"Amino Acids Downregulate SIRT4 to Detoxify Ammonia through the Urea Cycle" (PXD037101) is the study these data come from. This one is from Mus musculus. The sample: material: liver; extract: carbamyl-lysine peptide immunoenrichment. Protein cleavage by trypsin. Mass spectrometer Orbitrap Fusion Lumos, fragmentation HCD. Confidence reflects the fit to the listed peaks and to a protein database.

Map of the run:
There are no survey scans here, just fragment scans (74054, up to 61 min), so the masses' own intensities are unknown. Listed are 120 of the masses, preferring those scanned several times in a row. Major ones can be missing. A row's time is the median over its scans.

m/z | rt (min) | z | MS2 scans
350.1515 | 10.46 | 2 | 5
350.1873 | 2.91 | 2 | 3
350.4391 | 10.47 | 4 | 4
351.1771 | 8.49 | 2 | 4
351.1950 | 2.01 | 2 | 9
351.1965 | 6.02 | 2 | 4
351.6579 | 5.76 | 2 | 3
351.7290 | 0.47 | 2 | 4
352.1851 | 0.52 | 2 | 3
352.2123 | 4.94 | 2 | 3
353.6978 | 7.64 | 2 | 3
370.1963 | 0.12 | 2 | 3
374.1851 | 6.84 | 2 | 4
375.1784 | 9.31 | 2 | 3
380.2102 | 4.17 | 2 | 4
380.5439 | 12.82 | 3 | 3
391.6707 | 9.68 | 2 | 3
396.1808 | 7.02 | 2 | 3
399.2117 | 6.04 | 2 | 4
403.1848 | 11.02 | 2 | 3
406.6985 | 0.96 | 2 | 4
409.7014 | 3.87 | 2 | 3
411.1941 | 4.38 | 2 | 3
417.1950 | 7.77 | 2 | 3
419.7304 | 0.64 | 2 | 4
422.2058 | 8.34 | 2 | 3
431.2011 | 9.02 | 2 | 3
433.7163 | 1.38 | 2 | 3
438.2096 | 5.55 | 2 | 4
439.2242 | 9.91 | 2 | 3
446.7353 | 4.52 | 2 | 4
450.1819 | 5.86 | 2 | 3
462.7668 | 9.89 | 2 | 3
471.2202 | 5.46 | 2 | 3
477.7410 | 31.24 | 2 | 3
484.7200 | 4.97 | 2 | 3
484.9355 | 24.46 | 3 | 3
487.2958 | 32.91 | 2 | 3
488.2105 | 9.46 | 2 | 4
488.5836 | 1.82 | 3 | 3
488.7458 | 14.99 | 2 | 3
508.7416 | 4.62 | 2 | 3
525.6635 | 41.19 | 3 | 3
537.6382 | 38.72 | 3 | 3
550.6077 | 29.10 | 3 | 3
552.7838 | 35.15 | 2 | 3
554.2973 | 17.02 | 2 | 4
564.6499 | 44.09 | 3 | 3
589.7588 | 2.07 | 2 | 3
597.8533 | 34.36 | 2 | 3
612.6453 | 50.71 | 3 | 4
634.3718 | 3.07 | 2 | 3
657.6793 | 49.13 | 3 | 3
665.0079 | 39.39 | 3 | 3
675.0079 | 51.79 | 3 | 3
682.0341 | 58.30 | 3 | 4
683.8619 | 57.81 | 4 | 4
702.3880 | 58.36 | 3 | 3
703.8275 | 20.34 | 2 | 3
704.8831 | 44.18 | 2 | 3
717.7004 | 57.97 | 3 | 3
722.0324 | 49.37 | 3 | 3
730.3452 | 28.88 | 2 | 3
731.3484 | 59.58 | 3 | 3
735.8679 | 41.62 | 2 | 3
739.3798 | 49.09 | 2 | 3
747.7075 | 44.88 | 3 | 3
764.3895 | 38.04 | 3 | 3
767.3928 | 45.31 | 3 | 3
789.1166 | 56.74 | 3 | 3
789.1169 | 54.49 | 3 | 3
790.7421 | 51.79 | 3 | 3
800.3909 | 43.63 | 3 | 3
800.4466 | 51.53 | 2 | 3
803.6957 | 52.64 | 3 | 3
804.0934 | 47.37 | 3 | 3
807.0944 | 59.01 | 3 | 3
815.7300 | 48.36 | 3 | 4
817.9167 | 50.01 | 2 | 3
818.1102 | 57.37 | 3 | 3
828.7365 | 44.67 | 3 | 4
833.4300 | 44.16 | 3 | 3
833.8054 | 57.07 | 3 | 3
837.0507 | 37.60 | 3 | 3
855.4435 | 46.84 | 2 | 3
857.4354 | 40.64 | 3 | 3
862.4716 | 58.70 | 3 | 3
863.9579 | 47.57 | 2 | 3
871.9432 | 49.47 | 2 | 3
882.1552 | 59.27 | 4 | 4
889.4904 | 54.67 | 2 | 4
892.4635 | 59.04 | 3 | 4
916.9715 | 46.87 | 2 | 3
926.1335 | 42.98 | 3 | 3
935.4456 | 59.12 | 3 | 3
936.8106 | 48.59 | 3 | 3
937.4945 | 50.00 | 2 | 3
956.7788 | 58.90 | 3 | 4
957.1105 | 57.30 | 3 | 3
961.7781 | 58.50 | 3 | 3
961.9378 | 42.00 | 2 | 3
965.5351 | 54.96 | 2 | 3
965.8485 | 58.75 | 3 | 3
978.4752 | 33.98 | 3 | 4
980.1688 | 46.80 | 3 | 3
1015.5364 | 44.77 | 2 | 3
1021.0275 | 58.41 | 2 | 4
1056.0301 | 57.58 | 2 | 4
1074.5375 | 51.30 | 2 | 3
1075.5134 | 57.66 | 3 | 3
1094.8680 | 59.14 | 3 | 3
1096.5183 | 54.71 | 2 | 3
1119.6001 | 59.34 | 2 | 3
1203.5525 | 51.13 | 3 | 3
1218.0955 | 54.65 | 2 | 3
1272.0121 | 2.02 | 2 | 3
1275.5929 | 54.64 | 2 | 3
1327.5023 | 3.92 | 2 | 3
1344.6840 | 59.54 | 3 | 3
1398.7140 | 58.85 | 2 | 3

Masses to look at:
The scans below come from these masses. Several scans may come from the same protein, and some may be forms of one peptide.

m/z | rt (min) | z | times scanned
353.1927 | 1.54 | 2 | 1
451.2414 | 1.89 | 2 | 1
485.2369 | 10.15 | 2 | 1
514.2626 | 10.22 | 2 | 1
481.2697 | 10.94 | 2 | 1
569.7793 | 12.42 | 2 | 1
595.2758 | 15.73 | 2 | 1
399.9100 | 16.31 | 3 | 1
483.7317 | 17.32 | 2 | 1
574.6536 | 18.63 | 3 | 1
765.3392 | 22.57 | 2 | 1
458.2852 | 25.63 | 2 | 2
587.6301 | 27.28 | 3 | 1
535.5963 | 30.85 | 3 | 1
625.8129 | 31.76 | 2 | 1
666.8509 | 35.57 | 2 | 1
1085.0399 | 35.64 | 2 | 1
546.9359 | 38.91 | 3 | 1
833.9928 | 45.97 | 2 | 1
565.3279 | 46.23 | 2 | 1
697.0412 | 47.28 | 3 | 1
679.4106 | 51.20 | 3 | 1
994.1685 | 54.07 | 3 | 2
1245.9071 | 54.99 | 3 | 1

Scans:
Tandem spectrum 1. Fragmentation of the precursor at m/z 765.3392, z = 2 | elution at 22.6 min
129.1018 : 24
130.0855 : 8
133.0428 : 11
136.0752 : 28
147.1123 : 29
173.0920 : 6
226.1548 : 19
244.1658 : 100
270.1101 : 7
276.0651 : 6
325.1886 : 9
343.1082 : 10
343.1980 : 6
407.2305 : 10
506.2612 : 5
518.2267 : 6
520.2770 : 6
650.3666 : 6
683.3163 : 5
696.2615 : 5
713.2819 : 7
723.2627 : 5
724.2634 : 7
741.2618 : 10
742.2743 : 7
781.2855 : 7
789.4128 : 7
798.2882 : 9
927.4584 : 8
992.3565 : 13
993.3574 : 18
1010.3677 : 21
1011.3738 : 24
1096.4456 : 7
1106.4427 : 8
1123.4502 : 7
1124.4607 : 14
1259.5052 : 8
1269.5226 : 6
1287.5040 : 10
What each peak is: 129.1018 y1-H2O, 130.0855 y1-NH3, 133.0428 Imm-C(cam), 136.0752 Imm-Y, 147.1123 y1, 173.0920 a2, 226.1548 y2-H2O, 244.1658 y2, 270.1101 int. GPD, 276.0651 int. C(+57.02)D, 343.1082 b3-H2O, 407.2305 y3, 723.2627 b6-H2O, 741.2618 b6, 789.4128 y7, 798.2882 b7, 992.3565 b9-H2O, 1010.3677 b9, 1011.3738 b9 iso1, 1123.4502 b10
First choice: EAC(+57.02)DQHGPDIYPK (confidence 99%)
Protein: Oxygen-dependent coproporphyrinogen-III oxidase, mitochondrial (Cpox, P36552)

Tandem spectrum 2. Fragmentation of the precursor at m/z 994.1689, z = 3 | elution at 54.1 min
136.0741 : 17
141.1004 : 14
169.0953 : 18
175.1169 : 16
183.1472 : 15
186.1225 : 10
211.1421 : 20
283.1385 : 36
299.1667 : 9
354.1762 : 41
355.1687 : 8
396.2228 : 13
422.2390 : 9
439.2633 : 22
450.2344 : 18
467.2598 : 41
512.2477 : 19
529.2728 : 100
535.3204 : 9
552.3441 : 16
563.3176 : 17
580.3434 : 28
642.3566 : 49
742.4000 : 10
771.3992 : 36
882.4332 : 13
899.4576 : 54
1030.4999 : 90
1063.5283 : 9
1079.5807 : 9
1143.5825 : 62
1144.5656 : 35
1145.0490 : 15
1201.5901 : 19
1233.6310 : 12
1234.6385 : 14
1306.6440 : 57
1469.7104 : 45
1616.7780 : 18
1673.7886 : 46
What each peak is: 136.0741 Imm-Y, 141.1004 int. PA-CO, 169.0953 int. PA, 175.1169 y1, 183.1472 a2, 211.1421 b2, 283.1385 int. PAN, 354.1762 int. PANA, 396.2228 b4, 439.2633 a5, 450.2344 y7 2+, 467.2598 b5, 512.2477 y4-NH3, 529.2728 y4, 563.3176 b6-NH3, 580.3434 b6, 642.3566 y5, 771.3992 y6, 882.4332 y7-NH3, 899.4576 y7, 1030.4999 y8, 1143.5825 y9, 1306.6440 y10, 1469.7104 y11, 1616.7780 y12, 1673.7886 y13
First choice: LPANALLGEENK(+57.02)GFYYLMQELPQER (confidence 65%); or something unlisted (confidence 35%)
Protein: Long-chain specific acyl-CoA dehydrogenase, mitochondrial (Acadl, P51174), if the peptide is right

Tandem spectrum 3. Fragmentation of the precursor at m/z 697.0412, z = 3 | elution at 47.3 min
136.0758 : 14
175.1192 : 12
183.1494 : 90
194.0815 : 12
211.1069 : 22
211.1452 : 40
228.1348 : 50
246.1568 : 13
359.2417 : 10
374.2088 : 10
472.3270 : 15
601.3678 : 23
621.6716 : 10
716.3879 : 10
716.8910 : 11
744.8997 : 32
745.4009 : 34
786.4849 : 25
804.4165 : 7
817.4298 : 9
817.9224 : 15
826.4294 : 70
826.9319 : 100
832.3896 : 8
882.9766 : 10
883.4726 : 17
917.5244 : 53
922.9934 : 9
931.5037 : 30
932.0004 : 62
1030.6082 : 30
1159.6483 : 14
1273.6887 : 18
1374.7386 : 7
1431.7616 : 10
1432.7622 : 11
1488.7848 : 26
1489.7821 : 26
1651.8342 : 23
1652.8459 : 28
What each peak is: 136.0758 Imm-Y, 175.1192 y1, 183.1494 int. PI-CO, 211.1069 b2-NH3, 211.1452 int. PI, 228.1348 b2, 246.1568 y2, 359.2417 y3, 374.2088 int. PIY, 472.3270 y4, 601.3678 y5, 716.3879 y12 2+, 716.8910 y12 2+ iso1, 744.8997 y13 2+, 745.4009 y13 2+ iso1, 786.4849 y6, 817.4298 y14-H2O 2+, 817.9224 y14-NH3 2+, 826.4294 y14 2+, 826.9319 y14 2+ iso1, 882.9766 y15 2+, 883.4726 y15 2+ iso1, 917.5244 y7, 922.9934 y16-NH3 2+, 931.5037 y16 2+, 932.0004 y16 2+ iso1, 1030.6082 y8, 1159.6483 y9, 1273.6887 y10, 1374.7386 y11, 1431.7616 y12, 1432.7622 y12 iso1, 1488.7848 y13, 1489.7821 y13 iso1, 1651.8342 y14, 1652.8459 y14 iso1
First choice: VQPIYGGTNEIMK(+57.02)ELIAR (confidence 90%)
Protein: Long-chain specific acyl-CoA dehydrogenase, mitochondrial (Acadl, P51174)

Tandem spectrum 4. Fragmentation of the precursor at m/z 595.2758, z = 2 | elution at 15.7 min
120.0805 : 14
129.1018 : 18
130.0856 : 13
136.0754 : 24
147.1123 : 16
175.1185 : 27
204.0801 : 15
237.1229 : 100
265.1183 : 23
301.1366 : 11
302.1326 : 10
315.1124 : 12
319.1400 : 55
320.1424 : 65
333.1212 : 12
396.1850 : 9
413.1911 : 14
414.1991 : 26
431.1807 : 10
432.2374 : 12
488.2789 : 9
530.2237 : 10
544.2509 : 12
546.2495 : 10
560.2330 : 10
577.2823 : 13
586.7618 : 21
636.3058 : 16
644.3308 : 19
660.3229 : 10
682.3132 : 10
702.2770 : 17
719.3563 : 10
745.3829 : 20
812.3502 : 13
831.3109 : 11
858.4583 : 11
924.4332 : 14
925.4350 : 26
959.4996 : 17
What each peak is: 175.1185 y1, 488.2789 y4, 530.2237 b4, 586.7618 precursor-NH3 2+, 660.3229 y6, 702.2770 b6, 831.3109 b7
First choice: REEDGDELAR (confidence 90%)
Protein: Oxygen-dependent coproporphyrinogen-III oxidase, mitochondrial (Cpox, P36552)

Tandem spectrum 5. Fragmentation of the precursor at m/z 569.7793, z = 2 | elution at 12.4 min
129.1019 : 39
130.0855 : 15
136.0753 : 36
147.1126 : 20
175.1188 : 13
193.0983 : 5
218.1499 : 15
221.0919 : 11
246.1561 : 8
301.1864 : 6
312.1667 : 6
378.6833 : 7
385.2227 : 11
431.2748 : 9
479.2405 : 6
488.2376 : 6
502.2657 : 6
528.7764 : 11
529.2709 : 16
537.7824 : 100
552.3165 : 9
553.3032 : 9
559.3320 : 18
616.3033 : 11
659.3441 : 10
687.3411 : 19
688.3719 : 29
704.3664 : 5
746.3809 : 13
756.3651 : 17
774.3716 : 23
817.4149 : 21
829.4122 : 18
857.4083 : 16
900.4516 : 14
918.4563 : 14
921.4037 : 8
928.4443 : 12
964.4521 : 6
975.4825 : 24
What each peak is: 129.1019 y1-H2O, 130.0855 y1-NH3, 147.1126 y1, 218.1499 y2, 301.1864 y3-CH4SO, 378.6833 b8-H2O 2+, 385.2227 b3, 529.2709 b5, 537.7824 precursor-CH4SO 2+, 616.3033 b6, 659.3441 a7, 687.3411 b7, 746.3809 a8, 756.3651 b8-H2O, 774.3716 b8, 857.4083 b9-CH4SO, 918.4563 y10-CH4SO, 921.4037 b9, 928.4443 b10-CH4SO
First choice: RLDSGSASM(+15.99)AK (confidence 99%)
Protein: Long-chain specific acyl-CoA dehydrogenase, mitochondrial (Acadl, P51174)

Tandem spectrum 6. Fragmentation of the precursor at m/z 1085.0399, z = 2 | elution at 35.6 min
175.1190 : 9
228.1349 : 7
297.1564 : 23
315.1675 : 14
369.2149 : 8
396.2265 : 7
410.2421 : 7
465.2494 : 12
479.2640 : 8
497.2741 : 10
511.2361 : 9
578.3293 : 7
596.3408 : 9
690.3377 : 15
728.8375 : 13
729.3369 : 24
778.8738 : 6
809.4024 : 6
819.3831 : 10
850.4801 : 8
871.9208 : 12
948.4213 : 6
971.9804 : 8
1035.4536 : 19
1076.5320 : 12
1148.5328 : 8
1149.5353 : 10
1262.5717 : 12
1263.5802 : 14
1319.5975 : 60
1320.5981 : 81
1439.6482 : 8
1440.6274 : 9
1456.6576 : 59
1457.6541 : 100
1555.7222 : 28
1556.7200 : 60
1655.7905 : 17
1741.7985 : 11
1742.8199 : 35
What each peak is: 175.1190 y1, 228.1349 b3, 297.1564 b4-H2O, 315.1675 b4, 410.2421 b5-H2O, 497.2741 b6-H2O, 596.3408 b7-H2O, 690.3377 y6, 728.8375 y13 2+, 729.3369 y13 2+ iso1, 819.3831 y7, 850.4801 b9, 948.4213 y8, 1035.4536 y9, 1076.5320 precursor-NH3 2+, 1148.5328 y10, 1149.5353 y10 iso1, 1262.5717 y11, 1263.5802 y11 iso1, 1319.5975 y12, 1320.5981 y12 iso1, 1439.6482 y13-NH3, 1456.6576 y13, 1457.6541 y13 iso1, 1555.7222 y14
First choice: AGVSISVVHGNLSEEAANQMR (confidence 99%)
Protein: Oxygen-dependent coproporphyrinogen-III oxidase, mitochondrial (Cpox, P36552)

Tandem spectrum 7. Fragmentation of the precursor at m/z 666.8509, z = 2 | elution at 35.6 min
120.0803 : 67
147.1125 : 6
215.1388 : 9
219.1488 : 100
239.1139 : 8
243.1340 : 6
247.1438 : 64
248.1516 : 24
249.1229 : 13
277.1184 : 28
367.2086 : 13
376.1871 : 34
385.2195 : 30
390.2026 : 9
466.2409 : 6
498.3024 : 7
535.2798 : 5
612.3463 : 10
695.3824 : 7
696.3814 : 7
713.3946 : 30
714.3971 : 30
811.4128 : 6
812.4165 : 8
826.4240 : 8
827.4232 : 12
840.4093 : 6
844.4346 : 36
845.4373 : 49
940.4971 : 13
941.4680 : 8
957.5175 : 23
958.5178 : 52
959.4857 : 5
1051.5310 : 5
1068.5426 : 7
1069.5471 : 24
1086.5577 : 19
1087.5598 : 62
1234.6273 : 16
What each peak is: 120.0803 Imm-F, 147.1125 y1, 215.1388 int. EL-CO, 219.1488 a2, 239.1139 int. HT, 243.1340 int. EL, 247.1438 b2, 249.1229 int. FE-CO, 277.1184 int. FE, 367.2086 y3-H2O, 376.1871 b3, 385.2195 y3, 390.2026 int. FEL, 466.2409 int. TNLH, 498.3024 y4, 612.3463 y5, 695.3824 y6-H2O, 713.3946 y6, 826.4240 y7-H2O, 844.4346 y7, 940.4971 y8-NH3, 957.5175 y8, 1068.5426 y9-H2O, 1086.5577 y9
First choice: VFELMTNLHTK (confidence 99%)
Protein: Proteasome activator complex subunit 1 (Psme1, P97371)

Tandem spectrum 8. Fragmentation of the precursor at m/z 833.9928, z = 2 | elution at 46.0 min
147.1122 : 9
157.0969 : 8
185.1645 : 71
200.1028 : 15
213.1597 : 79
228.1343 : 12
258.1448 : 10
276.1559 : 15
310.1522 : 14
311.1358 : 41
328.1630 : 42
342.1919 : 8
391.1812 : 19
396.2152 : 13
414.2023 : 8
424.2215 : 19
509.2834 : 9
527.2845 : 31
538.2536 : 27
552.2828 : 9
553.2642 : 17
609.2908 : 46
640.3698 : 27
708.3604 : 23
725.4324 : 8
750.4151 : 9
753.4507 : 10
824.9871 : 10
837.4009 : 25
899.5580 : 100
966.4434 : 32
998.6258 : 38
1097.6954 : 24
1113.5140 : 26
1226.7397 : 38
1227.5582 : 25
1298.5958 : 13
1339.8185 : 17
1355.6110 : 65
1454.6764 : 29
What each peak is: 147.1122 y1, 200.1028 b2, 310.1522 b3-H2O, 311.1358 b3-NH3, 328.1630 b3, 414.2023 int. PSASA, 424.2215 b4-NH3, 527.2845 int. PSASAL, 552.2828 b5-H2O, 553.2642 b5-NH3, 725.4324 y14-H2O 2+, 750.4151 b7-H2O, 824.9871 precursor-H2O 2+, 899.5580 y9, 998.6258 y10, 1097.6954 y11, 1226.7397 y12, 1339.8185 y13
First choice: QAQIEVVPSASALIIK (confidence 90%)
Protein: Large ribosomal subunit protein uL11 (Rpl12, P35979)
Likely co-fragmented peptide: VLVGANFEEVAFDEK (2+, m/z 833.92): 213.1597 b2, 276.1559 y2, 391.1812 y3, 538.2536 y4, 609.2908 y5, 708.3604 y6, 837.4009 y7, 966.4434 y8, 1113.5140 y9, 1227.5582 y10, 1298.5958 y11, 1355.6110 y12, 1454.6764 y13

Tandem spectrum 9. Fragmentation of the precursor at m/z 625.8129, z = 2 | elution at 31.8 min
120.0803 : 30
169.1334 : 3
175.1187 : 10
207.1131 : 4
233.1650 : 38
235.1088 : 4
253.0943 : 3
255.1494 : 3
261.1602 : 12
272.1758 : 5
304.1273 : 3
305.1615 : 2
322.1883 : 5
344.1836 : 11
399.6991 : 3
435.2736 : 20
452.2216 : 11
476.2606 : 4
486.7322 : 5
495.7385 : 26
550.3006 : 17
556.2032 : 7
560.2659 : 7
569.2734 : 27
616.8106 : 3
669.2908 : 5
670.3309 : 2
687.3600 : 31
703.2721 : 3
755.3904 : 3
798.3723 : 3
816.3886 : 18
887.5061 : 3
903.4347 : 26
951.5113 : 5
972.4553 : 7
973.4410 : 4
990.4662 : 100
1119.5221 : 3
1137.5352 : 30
What each peak is: 120.0803 Imm-F, 175.1187 y1, 207.1131 int. FS-CO, 233.1650 a2, 235.1088 int. FS, 253.0943 int. HD, 261.1602 b2, 305.1615 y2-NH3, 322.1883 y2, 344.1836 y5 2+, 399.6991 y6-H2O 2+, 435.2736 y3, 452.2216 y7 2+, 486.7322 y8-H2O 2+, 495.7385 y8 2+, 550.3006 y4, 560.2659 y9-H2O 2+, 569.2734 y9 2+, 616.8106 precursor-H2O 2+, 670.3309 y5-NH3, 687.3600 y5, 903.4347 y7, 972.4553 y8-H2O, 973.4410 y8-NH3, 990.4662 y8, 1119.5221 y9-H2O, 1137.5352 y9
First choice: IFSSEHDIFR (confidence 99%)
Protein: Long-chain specific acyl-CoA dehydrogenase, mitochondrial (Acadl, P51174)

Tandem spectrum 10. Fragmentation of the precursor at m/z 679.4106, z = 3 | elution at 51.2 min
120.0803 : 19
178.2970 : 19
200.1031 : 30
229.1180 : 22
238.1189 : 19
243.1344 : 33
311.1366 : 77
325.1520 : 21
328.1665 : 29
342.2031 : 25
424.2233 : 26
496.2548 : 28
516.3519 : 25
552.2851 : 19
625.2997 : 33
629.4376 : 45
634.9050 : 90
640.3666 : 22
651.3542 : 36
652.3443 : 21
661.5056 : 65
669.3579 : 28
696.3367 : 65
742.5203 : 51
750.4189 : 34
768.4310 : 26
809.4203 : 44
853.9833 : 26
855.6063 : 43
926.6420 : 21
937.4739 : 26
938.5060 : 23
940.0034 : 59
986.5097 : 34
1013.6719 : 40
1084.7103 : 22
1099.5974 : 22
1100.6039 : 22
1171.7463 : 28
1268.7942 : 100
Relative to scan 8, this peptide measures about 369.24 Da heavier. Shared peaks include that scan's b2 and b3. Shifted by that mass: that scan's y1 to 516.3519 (y4 here), y9 to 1268.7942 (y12 here).
What each peak is: 200.1031 b2, 229.1180 int. EV, 243.1344 int. IE, 311.1366 b3-NH3, 328.1665 b3, 342.2031 int. IEV, 424.2233 b4-NH3, 516.3519 y4, 552.2851 b5-H2O, 629.4376 y5, 634.9050 y12 2+, 651.3542 b6-H2O, 669.3579 b6, 742.5203 y6, 750.4189 b7-H2O, 768.4310 b7, 855.6063 y7, 926.6420 y8, 1013.6719 y9, 1084.7103 y10, 1171.7463 y11, 1268.7942 y12
First choice: QAQIEVVPSASALIIK(+57.02)ALK (confidence 65%); or QAQIEVVPSASALIIKALK(+57.02) (confidence 10%); or something unlisted (confidence 25%)
Protein: Large ribosomal subunit protein uL11 (Rpl12, P35979), if the peptide is right

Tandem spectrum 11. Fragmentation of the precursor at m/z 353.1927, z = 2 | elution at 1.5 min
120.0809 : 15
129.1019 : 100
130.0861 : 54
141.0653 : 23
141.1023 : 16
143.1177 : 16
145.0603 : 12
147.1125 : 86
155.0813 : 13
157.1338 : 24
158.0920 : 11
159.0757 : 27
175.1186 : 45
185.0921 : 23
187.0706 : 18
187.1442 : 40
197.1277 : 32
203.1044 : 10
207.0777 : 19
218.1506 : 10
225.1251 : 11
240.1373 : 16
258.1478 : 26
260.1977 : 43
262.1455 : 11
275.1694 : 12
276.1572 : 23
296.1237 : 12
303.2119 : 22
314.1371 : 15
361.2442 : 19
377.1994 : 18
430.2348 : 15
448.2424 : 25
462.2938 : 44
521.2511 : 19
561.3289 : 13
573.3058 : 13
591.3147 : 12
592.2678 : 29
What each peak is: 129.1019 y1-H2O, 130.0861 y1-NH3, 145.0603 b2, 147.1125 y1, 240.1373 b3-H2O, 258.1478 b3, 276.1572 y2, 377.1994 y3, 430.2348 b5, 448.2424 y4, 561.3289 y5
First choice: SGLATEK (confidence 99%)
Protein: Cytoskeleton-associated protein 5 (Ckap5, A2AGT5)

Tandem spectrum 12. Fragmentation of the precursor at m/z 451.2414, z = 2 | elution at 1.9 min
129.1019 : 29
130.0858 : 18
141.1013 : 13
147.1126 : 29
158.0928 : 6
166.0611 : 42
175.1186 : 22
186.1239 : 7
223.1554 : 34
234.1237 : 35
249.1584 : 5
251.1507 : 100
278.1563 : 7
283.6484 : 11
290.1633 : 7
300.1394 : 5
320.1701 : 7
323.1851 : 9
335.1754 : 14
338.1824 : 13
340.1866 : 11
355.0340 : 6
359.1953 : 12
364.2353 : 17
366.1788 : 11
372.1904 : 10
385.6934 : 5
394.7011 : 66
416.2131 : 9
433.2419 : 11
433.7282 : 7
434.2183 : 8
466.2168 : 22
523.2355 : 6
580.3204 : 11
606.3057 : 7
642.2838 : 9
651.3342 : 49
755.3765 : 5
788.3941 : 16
What each peak is: 129.1019 y1-H2O, 130.0858 y1-NH3, 147.1126 y1, 223.1554 a2, 251.1507 b2, 278.1563 y2, 323.1851 int. HK(+57.02), 335.1754 y3, 394.7011 y6 2+, 466.2168 y4, 651.3342 y5, 755.3765 b6, 788.3941 y6
First choice: LHK(+57.02)MGMK (confidence 75%); or something unlisted (confidence 25%)
Protein: Long-chain specific acyl-CoA dehydrogenase, mitochondrial (Acadl, P51174), if the peptide is right

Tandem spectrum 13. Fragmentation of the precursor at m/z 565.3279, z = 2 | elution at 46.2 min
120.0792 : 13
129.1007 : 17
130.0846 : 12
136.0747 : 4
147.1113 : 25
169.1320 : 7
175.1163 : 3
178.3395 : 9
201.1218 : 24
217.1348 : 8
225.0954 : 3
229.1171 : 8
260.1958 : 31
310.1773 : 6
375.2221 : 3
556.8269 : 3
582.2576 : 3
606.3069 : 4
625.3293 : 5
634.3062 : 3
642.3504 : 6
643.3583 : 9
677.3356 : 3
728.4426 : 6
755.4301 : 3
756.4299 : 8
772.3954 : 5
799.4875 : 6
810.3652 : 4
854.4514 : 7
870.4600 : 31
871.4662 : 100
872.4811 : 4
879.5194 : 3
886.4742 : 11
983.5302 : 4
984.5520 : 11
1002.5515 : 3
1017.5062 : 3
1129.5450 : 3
What each peak is: 129.1007 y1-H2O, 130.0846 y1-NH3, 147.1113 y1, 260.1958 y2, 375.2221 y3, 625.3293 b4-NH3, 642.3504 b4, 755.4301 b5, 870.4600 b6, 983.5302 b7
First choice: RLWWLDLK (confidence 65%); or something unlisted (confidence 35%)
Protein: Hemopexin (Hpx, Q91X72), if the peptide is right

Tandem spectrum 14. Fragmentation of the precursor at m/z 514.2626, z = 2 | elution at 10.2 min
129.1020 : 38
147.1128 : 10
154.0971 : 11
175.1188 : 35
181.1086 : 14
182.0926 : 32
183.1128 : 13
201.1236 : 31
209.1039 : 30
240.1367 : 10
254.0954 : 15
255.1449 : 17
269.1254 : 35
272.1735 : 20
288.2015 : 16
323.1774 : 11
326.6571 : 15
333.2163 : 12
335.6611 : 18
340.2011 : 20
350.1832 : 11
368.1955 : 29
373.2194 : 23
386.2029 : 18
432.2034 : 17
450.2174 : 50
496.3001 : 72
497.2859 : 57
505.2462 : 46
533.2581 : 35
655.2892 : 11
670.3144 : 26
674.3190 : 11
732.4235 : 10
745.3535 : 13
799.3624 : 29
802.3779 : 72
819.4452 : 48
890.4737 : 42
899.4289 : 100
What each peak is: 175.1188 y1, 255.1449 y2-NH3, 272.1735 y2, 373.2194 y3, 450.2174 y9 2+, 674.3190 y6, 745.3535 y7, 802.3779 y8, 899.4289 y9
First choice: KPGAGEDTPR (confidence 99%)
Protein: Cyclin-G-associated kinase (Gak, Q99KY4)

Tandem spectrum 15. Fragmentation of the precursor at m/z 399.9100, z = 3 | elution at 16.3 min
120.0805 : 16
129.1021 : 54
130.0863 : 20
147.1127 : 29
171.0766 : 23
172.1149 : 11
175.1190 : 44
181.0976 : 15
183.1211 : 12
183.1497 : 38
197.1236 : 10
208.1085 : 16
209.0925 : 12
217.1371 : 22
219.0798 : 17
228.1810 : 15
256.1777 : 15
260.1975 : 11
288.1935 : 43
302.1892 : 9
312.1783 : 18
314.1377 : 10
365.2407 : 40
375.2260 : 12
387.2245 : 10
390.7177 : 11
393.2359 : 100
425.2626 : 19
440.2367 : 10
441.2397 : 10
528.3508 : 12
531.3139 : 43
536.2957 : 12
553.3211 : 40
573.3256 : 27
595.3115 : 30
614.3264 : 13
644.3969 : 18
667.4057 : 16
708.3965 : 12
What each peak is: no assignments
First choice: none found

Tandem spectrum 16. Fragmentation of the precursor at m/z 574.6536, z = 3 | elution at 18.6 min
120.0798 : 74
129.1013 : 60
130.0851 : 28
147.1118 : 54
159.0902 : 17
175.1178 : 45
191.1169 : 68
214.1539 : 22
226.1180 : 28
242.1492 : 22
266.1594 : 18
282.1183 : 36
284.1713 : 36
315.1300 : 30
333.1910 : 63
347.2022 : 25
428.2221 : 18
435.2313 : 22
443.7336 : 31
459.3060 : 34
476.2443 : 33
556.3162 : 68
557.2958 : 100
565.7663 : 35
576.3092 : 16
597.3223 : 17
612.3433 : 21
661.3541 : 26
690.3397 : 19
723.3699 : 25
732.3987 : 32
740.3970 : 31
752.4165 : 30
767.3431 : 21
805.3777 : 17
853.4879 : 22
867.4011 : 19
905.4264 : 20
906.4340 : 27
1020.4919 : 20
What each peak is: 120.0798 Imm-F, 129.1013 y1-H2O, 130.0851 y1-NH3, 147.1118 y1, 191.1169 a2, 266.1594 y2-H2O, 284.1713 y2, 435.2313 b8 2+, 597.3223 b11-H2O 2+, 612.3433 y5, 661.3541 b6, 723.3699 y6-NH3, 732.3987 b7, 740.3970 y6, 752.4165 y13 2+, 853.4879 y7
First choice: AFGK(+57.02)TVAHIQTVQHK (confidence 70%); or something unlisted (confidence 30%)
Protein: Long-chain specific acyl-CoA dehydrogenase, mitochondrial (Acadl, P51174), if the peptide is right

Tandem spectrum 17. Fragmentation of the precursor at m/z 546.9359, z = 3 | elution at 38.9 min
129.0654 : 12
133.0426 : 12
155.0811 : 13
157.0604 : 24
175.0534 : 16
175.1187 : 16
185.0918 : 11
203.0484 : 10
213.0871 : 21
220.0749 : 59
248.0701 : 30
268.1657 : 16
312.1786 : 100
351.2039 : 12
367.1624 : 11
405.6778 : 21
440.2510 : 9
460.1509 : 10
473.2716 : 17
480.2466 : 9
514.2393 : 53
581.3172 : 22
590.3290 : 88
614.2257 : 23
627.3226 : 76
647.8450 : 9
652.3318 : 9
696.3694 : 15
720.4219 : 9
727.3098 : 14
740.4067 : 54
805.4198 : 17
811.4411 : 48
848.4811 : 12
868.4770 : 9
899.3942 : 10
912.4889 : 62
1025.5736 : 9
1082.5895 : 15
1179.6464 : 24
What each peak is: 133.0426 a1, 155.0811 int. PG, 175.1187 y1, 185.0918 int. SP, 213.0871 int. PD, 220.0749 a2, 248.0701 b2, 268.1657 int. PGL, 312.1786 y2, 367.1624 int. PDPG, 440.2510 int. PGLTA, 460.1509 b4, 480.2466 int. PDPGL, 514.2393 y4, 590.3290 y11 2+, 614.2257 b6, 627.3226 y5, 647.8450 y12 2+, 696.3694 y13 2+, 727.3098 b7, 740.4067 y6, 811.4411 y7, 899.3942 b9, 912.4889 y8, 1025.5736 y9, 1082.5895 y10, 1179.6464 y11
First choice: C(+57.02)SPDPGLTALLSDHR (confidence 99%)
Protein: Hemopexin (Hpx, Q91X72)

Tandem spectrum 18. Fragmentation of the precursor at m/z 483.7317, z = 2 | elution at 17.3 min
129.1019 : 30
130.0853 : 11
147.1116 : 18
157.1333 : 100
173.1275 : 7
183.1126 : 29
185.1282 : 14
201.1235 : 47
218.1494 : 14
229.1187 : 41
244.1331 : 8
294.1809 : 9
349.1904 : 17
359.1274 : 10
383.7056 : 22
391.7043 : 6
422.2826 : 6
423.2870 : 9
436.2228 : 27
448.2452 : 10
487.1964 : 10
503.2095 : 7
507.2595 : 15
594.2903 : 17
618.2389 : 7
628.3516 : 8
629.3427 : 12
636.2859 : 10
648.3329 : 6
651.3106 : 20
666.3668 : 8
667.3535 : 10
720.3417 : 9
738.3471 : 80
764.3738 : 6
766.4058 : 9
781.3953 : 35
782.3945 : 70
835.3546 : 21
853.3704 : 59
What each peak is: 129.1019 y1-H2O, 130.0853 y1-NH3, 147.1116 y1, 201.1235 a2, 218.1494 y2, 229.1187 b2, 349.1904 y3, 436.2228 y4, 507.2595 y5, 594.2903 y6, 651.3106 y7, 720.3417 y8-H2O, 738.3471 y8, 835.3546 y9-H2O, 853.3704 y9
First choice: LDSGSASMAK (confidence 99%)
Protein: Long-chain specific acyl-CoA dehydrogenase, mitochondrial (Acadl, P51174)

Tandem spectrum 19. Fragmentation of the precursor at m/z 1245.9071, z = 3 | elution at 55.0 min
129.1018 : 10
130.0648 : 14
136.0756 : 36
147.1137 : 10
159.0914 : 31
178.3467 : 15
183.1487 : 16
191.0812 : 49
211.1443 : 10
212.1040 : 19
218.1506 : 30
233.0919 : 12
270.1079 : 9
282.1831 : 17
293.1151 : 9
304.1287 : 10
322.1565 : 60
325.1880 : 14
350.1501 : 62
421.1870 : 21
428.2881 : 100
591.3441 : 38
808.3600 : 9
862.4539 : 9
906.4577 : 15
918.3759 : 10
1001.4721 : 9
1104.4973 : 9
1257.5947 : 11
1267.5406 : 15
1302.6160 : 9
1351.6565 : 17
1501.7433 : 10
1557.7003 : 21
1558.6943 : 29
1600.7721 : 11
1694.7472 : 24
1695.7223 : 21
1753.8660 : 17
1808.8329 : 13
What each peak is: 129.1018 y1-H2O, 136.0756 Imm-Y, 147.1137 y1, 159.0914 Imm-W, 183.1487 int. PI-CO, 211.1443 int. PI, 218.1506 y2, 282.1831 int. PIA, 293.1151 int. YE, 322.1565 a2, 350.1501 b2, 421.1870 b3, 428.2881 y4, 591.3441 y5, 906.4577 y7, 1257.5947 y10, 1557.7003 y13, 1558.6943 y13 iso1, 1694.7472 y14
First choice: YWASELQNSVAYEC(+57.02)VQLHGGWGYMWEYPIAK (confidence 90%)
Protein: Long-chain specific acyl-CoA dehydrogenase, mitochondrial (Acadl, P51174)

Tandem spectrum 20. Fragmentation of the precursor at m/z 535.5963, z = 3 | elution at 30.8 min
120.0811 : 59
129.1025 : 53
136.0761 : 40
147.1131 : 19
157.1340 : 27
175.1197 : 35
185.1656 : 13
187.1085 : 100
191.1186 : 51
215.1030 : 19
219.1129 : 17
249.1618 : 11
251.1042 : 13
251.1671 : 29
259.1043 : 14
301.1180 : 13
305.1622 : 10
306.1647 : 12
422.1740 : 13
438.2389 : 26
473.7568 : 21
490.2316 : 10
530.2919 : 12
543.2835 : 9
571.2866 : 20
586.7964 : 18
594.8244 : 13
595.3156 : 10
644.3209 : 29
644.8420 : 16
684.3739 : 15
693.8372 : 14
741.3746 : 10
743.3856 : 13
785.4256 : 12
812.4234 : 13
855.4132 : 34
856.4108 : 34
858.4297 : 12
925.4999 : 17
What each peak is: 120.0811 Imm-F, 129.1025 y1-H2O, 147.1131 y1, 191.1186 a2, 219.1129 b2, 543.2835 y8 2+, 571.2866 y4, 586.7964 y9 2+, 684.3739 y5, 693.8372 y11 2+, 812.4234 y6, 925.4999 y7
First choice: AFVDSC(+57.02)LQLH(+57.02)ETK (confidence 60%); or AFVDSC(+57.02)LQLHE(+57.02)TK (confidence 10%); or something unlisted (confidence 30%)
Protein: Long-chain specific acyl-CoA dehydrogenase, mitochondrial (Acadl, P51174), if the peptide is right

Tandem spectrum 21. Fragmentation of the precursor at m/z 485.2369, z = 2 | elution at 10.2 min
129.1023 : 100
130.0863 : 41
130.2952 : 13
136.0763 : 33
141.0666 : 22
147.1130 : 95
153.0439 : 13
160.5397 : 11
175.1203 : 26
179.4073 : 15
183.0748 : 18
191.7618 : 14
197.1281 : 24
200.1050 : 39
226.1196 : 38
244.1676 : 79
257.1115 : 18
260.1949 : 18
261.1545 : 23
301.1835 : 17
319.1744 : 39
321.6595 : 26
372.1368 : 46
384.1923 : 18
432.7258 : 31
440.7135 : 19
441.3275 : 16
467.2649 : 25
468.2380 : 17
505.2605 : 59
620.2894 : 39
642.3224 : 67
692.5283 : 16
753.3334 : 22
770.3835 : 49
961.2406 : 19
What each peak is: 175.1203 y1, 183.0748 b2-NH3, 200.1050 b2, 319.1744 y3, 321.6595 y5 2+, 440.7135 y7-H2O 2+, 505.2605 y4, 642.3224 y5, 753.3334 y6-NH3, 770.3835 y6
First choice: AQQHWGSR (confidence 99%)
Protein: DNA polymerase delta subunit 2 (Pold2, O35654)

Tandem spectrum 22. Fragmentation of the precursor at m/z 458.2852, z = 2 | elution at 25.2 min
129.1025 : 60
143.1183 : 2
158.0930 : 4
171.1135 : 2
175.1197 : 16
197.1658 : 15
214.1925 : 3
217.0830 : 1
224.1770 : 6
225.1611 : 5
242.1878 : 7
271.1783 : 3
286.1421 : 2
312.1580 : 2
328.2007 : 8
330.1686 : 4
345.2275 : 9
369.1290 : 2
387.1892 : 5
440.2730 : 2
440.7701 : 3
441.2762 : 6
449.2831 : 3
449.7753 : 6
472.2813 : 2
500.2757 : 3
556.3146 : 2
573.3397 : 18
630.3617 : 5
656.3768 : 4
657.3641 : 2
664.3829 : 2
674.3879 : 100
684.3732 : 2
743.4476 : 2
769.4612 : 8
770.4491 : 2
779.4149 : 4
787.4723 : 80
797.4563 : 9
What each peak is: 143.1183 int. IG-CO, 158.0930 y1-NH3, 171.1135 int. IG, 175.1197 y1, 214.1925 a2, 217.0830 int. TD, 224.1770 b2-H2O, 225.1611 b2-NH3, 242.1878 b2, 271.1783 y2-NH3, 286.1421 int. DIG, 312.1580 int. LTD-H2O, 328.2007 y3-NH3, 330.1686 int. LTD, 345.2275 y3, 387.1892 int. TDIG, 449.2831 precursor-H2O 2+, 449.7753 precursor-NH3 2+, 556.3146 y5-NH3, 573.3397 y5, 656.3768 y6-H2O, 657.3641 y6-NH3, 674.3879 y6, 769.4612 y7-H2O, 770.4491 y7-NH3, 787.4723 y7
First choice: KLTDIGIR (confidence 99%)
Protein: a variant or close relative of Long-chain specific acyl-CoA dehydrogenase, mitochondrial (Acadl, P51174)

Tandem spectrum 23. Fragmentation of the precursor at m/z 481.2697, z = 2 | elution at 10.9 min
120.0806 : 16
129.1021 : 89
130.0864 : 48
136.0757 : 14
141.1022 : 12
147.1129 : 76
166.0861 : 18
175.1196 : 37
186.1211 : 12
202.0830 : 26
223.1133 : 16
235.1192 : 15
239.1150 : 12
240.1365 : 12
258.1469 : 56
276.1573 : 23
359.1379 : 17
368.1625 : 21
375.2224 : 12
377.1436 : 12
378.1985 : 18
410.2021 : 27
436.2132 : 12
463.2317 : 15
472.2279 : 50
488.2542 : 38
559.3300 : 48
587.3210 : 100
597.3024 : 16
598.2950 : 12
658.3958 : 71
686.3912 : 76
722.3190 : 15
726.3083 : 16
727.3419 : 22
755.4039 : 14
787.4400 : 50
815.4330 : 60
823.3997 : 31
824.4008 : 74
What each peak is: 129.1021 y1-H2O, 130.0864 y1-NH3, 147.1129 y1, 258.1469 y2-H2O, 276.1573 y2, 375.2224 y3, 488.2542 b4, 587.3210 b5, 658.3958 a6, 686.3912 b6, 787.4400 y7-H2O, 815.4330 b7
First choice: RTETVVEK (confidence 95%)
Protein: Plexin-B1 (Plxnb1, Q8CJH3)

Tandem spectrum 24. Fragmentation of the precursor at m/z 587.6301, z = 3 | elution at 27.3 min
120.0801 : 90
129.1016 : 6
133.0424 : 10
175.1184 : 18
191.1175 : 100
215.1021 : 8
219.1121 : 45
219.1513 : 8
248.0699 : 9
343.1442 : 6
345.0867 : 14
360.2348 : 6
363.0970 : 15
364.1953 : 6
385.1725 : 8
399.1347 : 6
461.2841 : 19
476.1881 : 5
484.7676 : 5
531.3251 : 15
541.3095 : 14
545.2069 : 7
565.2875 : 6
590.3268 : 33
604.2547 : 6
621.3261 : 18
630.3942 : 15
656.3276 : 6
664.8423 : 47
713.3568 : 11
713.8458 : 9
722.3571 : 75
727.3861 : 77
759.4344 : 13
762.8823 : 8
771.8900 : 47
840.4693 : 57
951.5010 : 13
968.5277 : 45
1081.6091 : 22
What each peak is: 120.0801 Imm-F, 133.0424 Imm-C(cam), 175.1184 y1, 191.1175 a2, 215.1021 int. VD, 219.1121 b2, 248.0699 int. SC(+57.02), 345.0867 int. DSC(+57.02)-H2O, 360.2348 y2, 363.0970 int. DSC(+57.02), 364.1953 y5 2+, 461.2841 y3, 484.7676 y7 2+, 541.3095 y8 2+, 590.3268 y4, 621.3261 y9 2+, 656.3276 y10-NH3 2+, 664.8423 y10 2+, 713.3568 y11-H2O 2+, 713.8458 y11-NH3 2+, 722.3571 y11 2+, 727.3861 y5, 762.8823 y12-H2O 2+, 771.8900 y12 2+, 840.4693 y6, 951.5010 y7-NH3, 968.5277 y7, 1081.6091 y8
First choice: AFVDSC(+57.02)LQLHETK(+57.02)R (confidence 90%)
Protein: Long-chain specific acyl-CoA dehydrogenase, mitochondrial (Acadl, P51174)

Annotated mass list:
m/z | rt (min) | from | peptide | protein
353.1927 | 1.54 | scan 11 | SGLATEK | Ckap5
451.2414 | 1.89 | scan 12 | LHK(+57.02)MGMK (uncertain) | Acadl, if the peptide is right
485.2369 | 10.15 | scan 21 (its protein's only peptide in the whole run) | AQQHWGSR | Pold2 (rests on one peptide)
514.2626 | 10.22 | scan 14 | KPGAGEDTPR | Gak
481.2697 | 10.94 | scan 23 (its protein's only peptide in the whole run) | RTETVVEK | Plxnb1 (rests on one peptide)
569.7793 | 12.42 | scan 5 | RLDSGSASM(+15.99)AK | Acadl
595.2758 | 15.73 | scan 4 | REEDGDELAR | Cpox
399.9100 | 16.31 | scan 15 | unassigned | -
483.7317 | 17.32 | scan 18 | LDSGSASMAK | Acadl
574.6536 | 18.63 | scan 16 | AFGK(+57.02)TVAHIQTVQHK (uncertain) | Acadl, if the peptide is right
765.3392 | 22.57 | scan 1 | EAC(+57.02)DQHGPDIYPK | Cpox
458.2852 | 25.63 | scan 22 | KLTDIGIR | a variant or close relative of Acadl
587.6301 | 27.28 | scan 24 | AFVDSC(+57.02)LQLHETK(+57.02)R | Acadl
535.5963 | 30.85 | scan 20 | AFVDSC(+57.02)LQLH(+57.02)ETK (uncertain) | Acadl, if the peptide is right
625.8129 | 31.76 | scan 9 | IFSSEHDIFR | Acadl
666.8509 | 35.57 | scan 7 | VFELMTNLHTK | Psme1
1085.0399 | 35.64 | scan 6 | AGVSISVVHGNLSEEAANQMR | Cpox
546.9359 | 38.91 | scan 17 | C(+57.02)SPDPGLTALLSDHR | Hpx
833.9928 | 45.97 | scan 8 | QAQIEVVPSASALIIK | Rpl12
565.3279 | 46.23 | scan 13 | RLWWLDLK (uncertain) | Hpx, if the peptide is right
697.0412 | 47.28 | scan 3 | VQPIYGGTNEIMK(+57.02)ELIAR | Acadl
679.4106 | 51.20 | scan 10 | QAQIEVVPSASALIIK(+57.02)ALK (uncertain) | Rpl12, if the peptide is right
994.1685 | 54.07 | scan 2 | LPANALLGEENK(+57.02)GFYYLMQELPQER (uncertain) | Acadl, if the peptide is right
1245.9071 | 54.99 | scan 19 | YWASELQNSVAYEC(+57.02)VQLHGGWGYMWEYPIAK | Acadl

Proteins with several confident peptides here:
- Scans 1, 4 and 6: 3 peptides of Oxygen-dependent coproporphyrinogen-III oxidase, mitochondrial (Cpox, P36552). These scans cover residues 105-114, 192-212 and 291-303 of its 443 residues.
- Scans 3, 5, 9, 18, 19, 22 and 24: 7 peptides of Long-chain specific acyl-CoA dehydrogenase, mitochondrial (Acadl, P51174) or of its close relatives. Scans 2, 12, 16 and 20 may belong here too.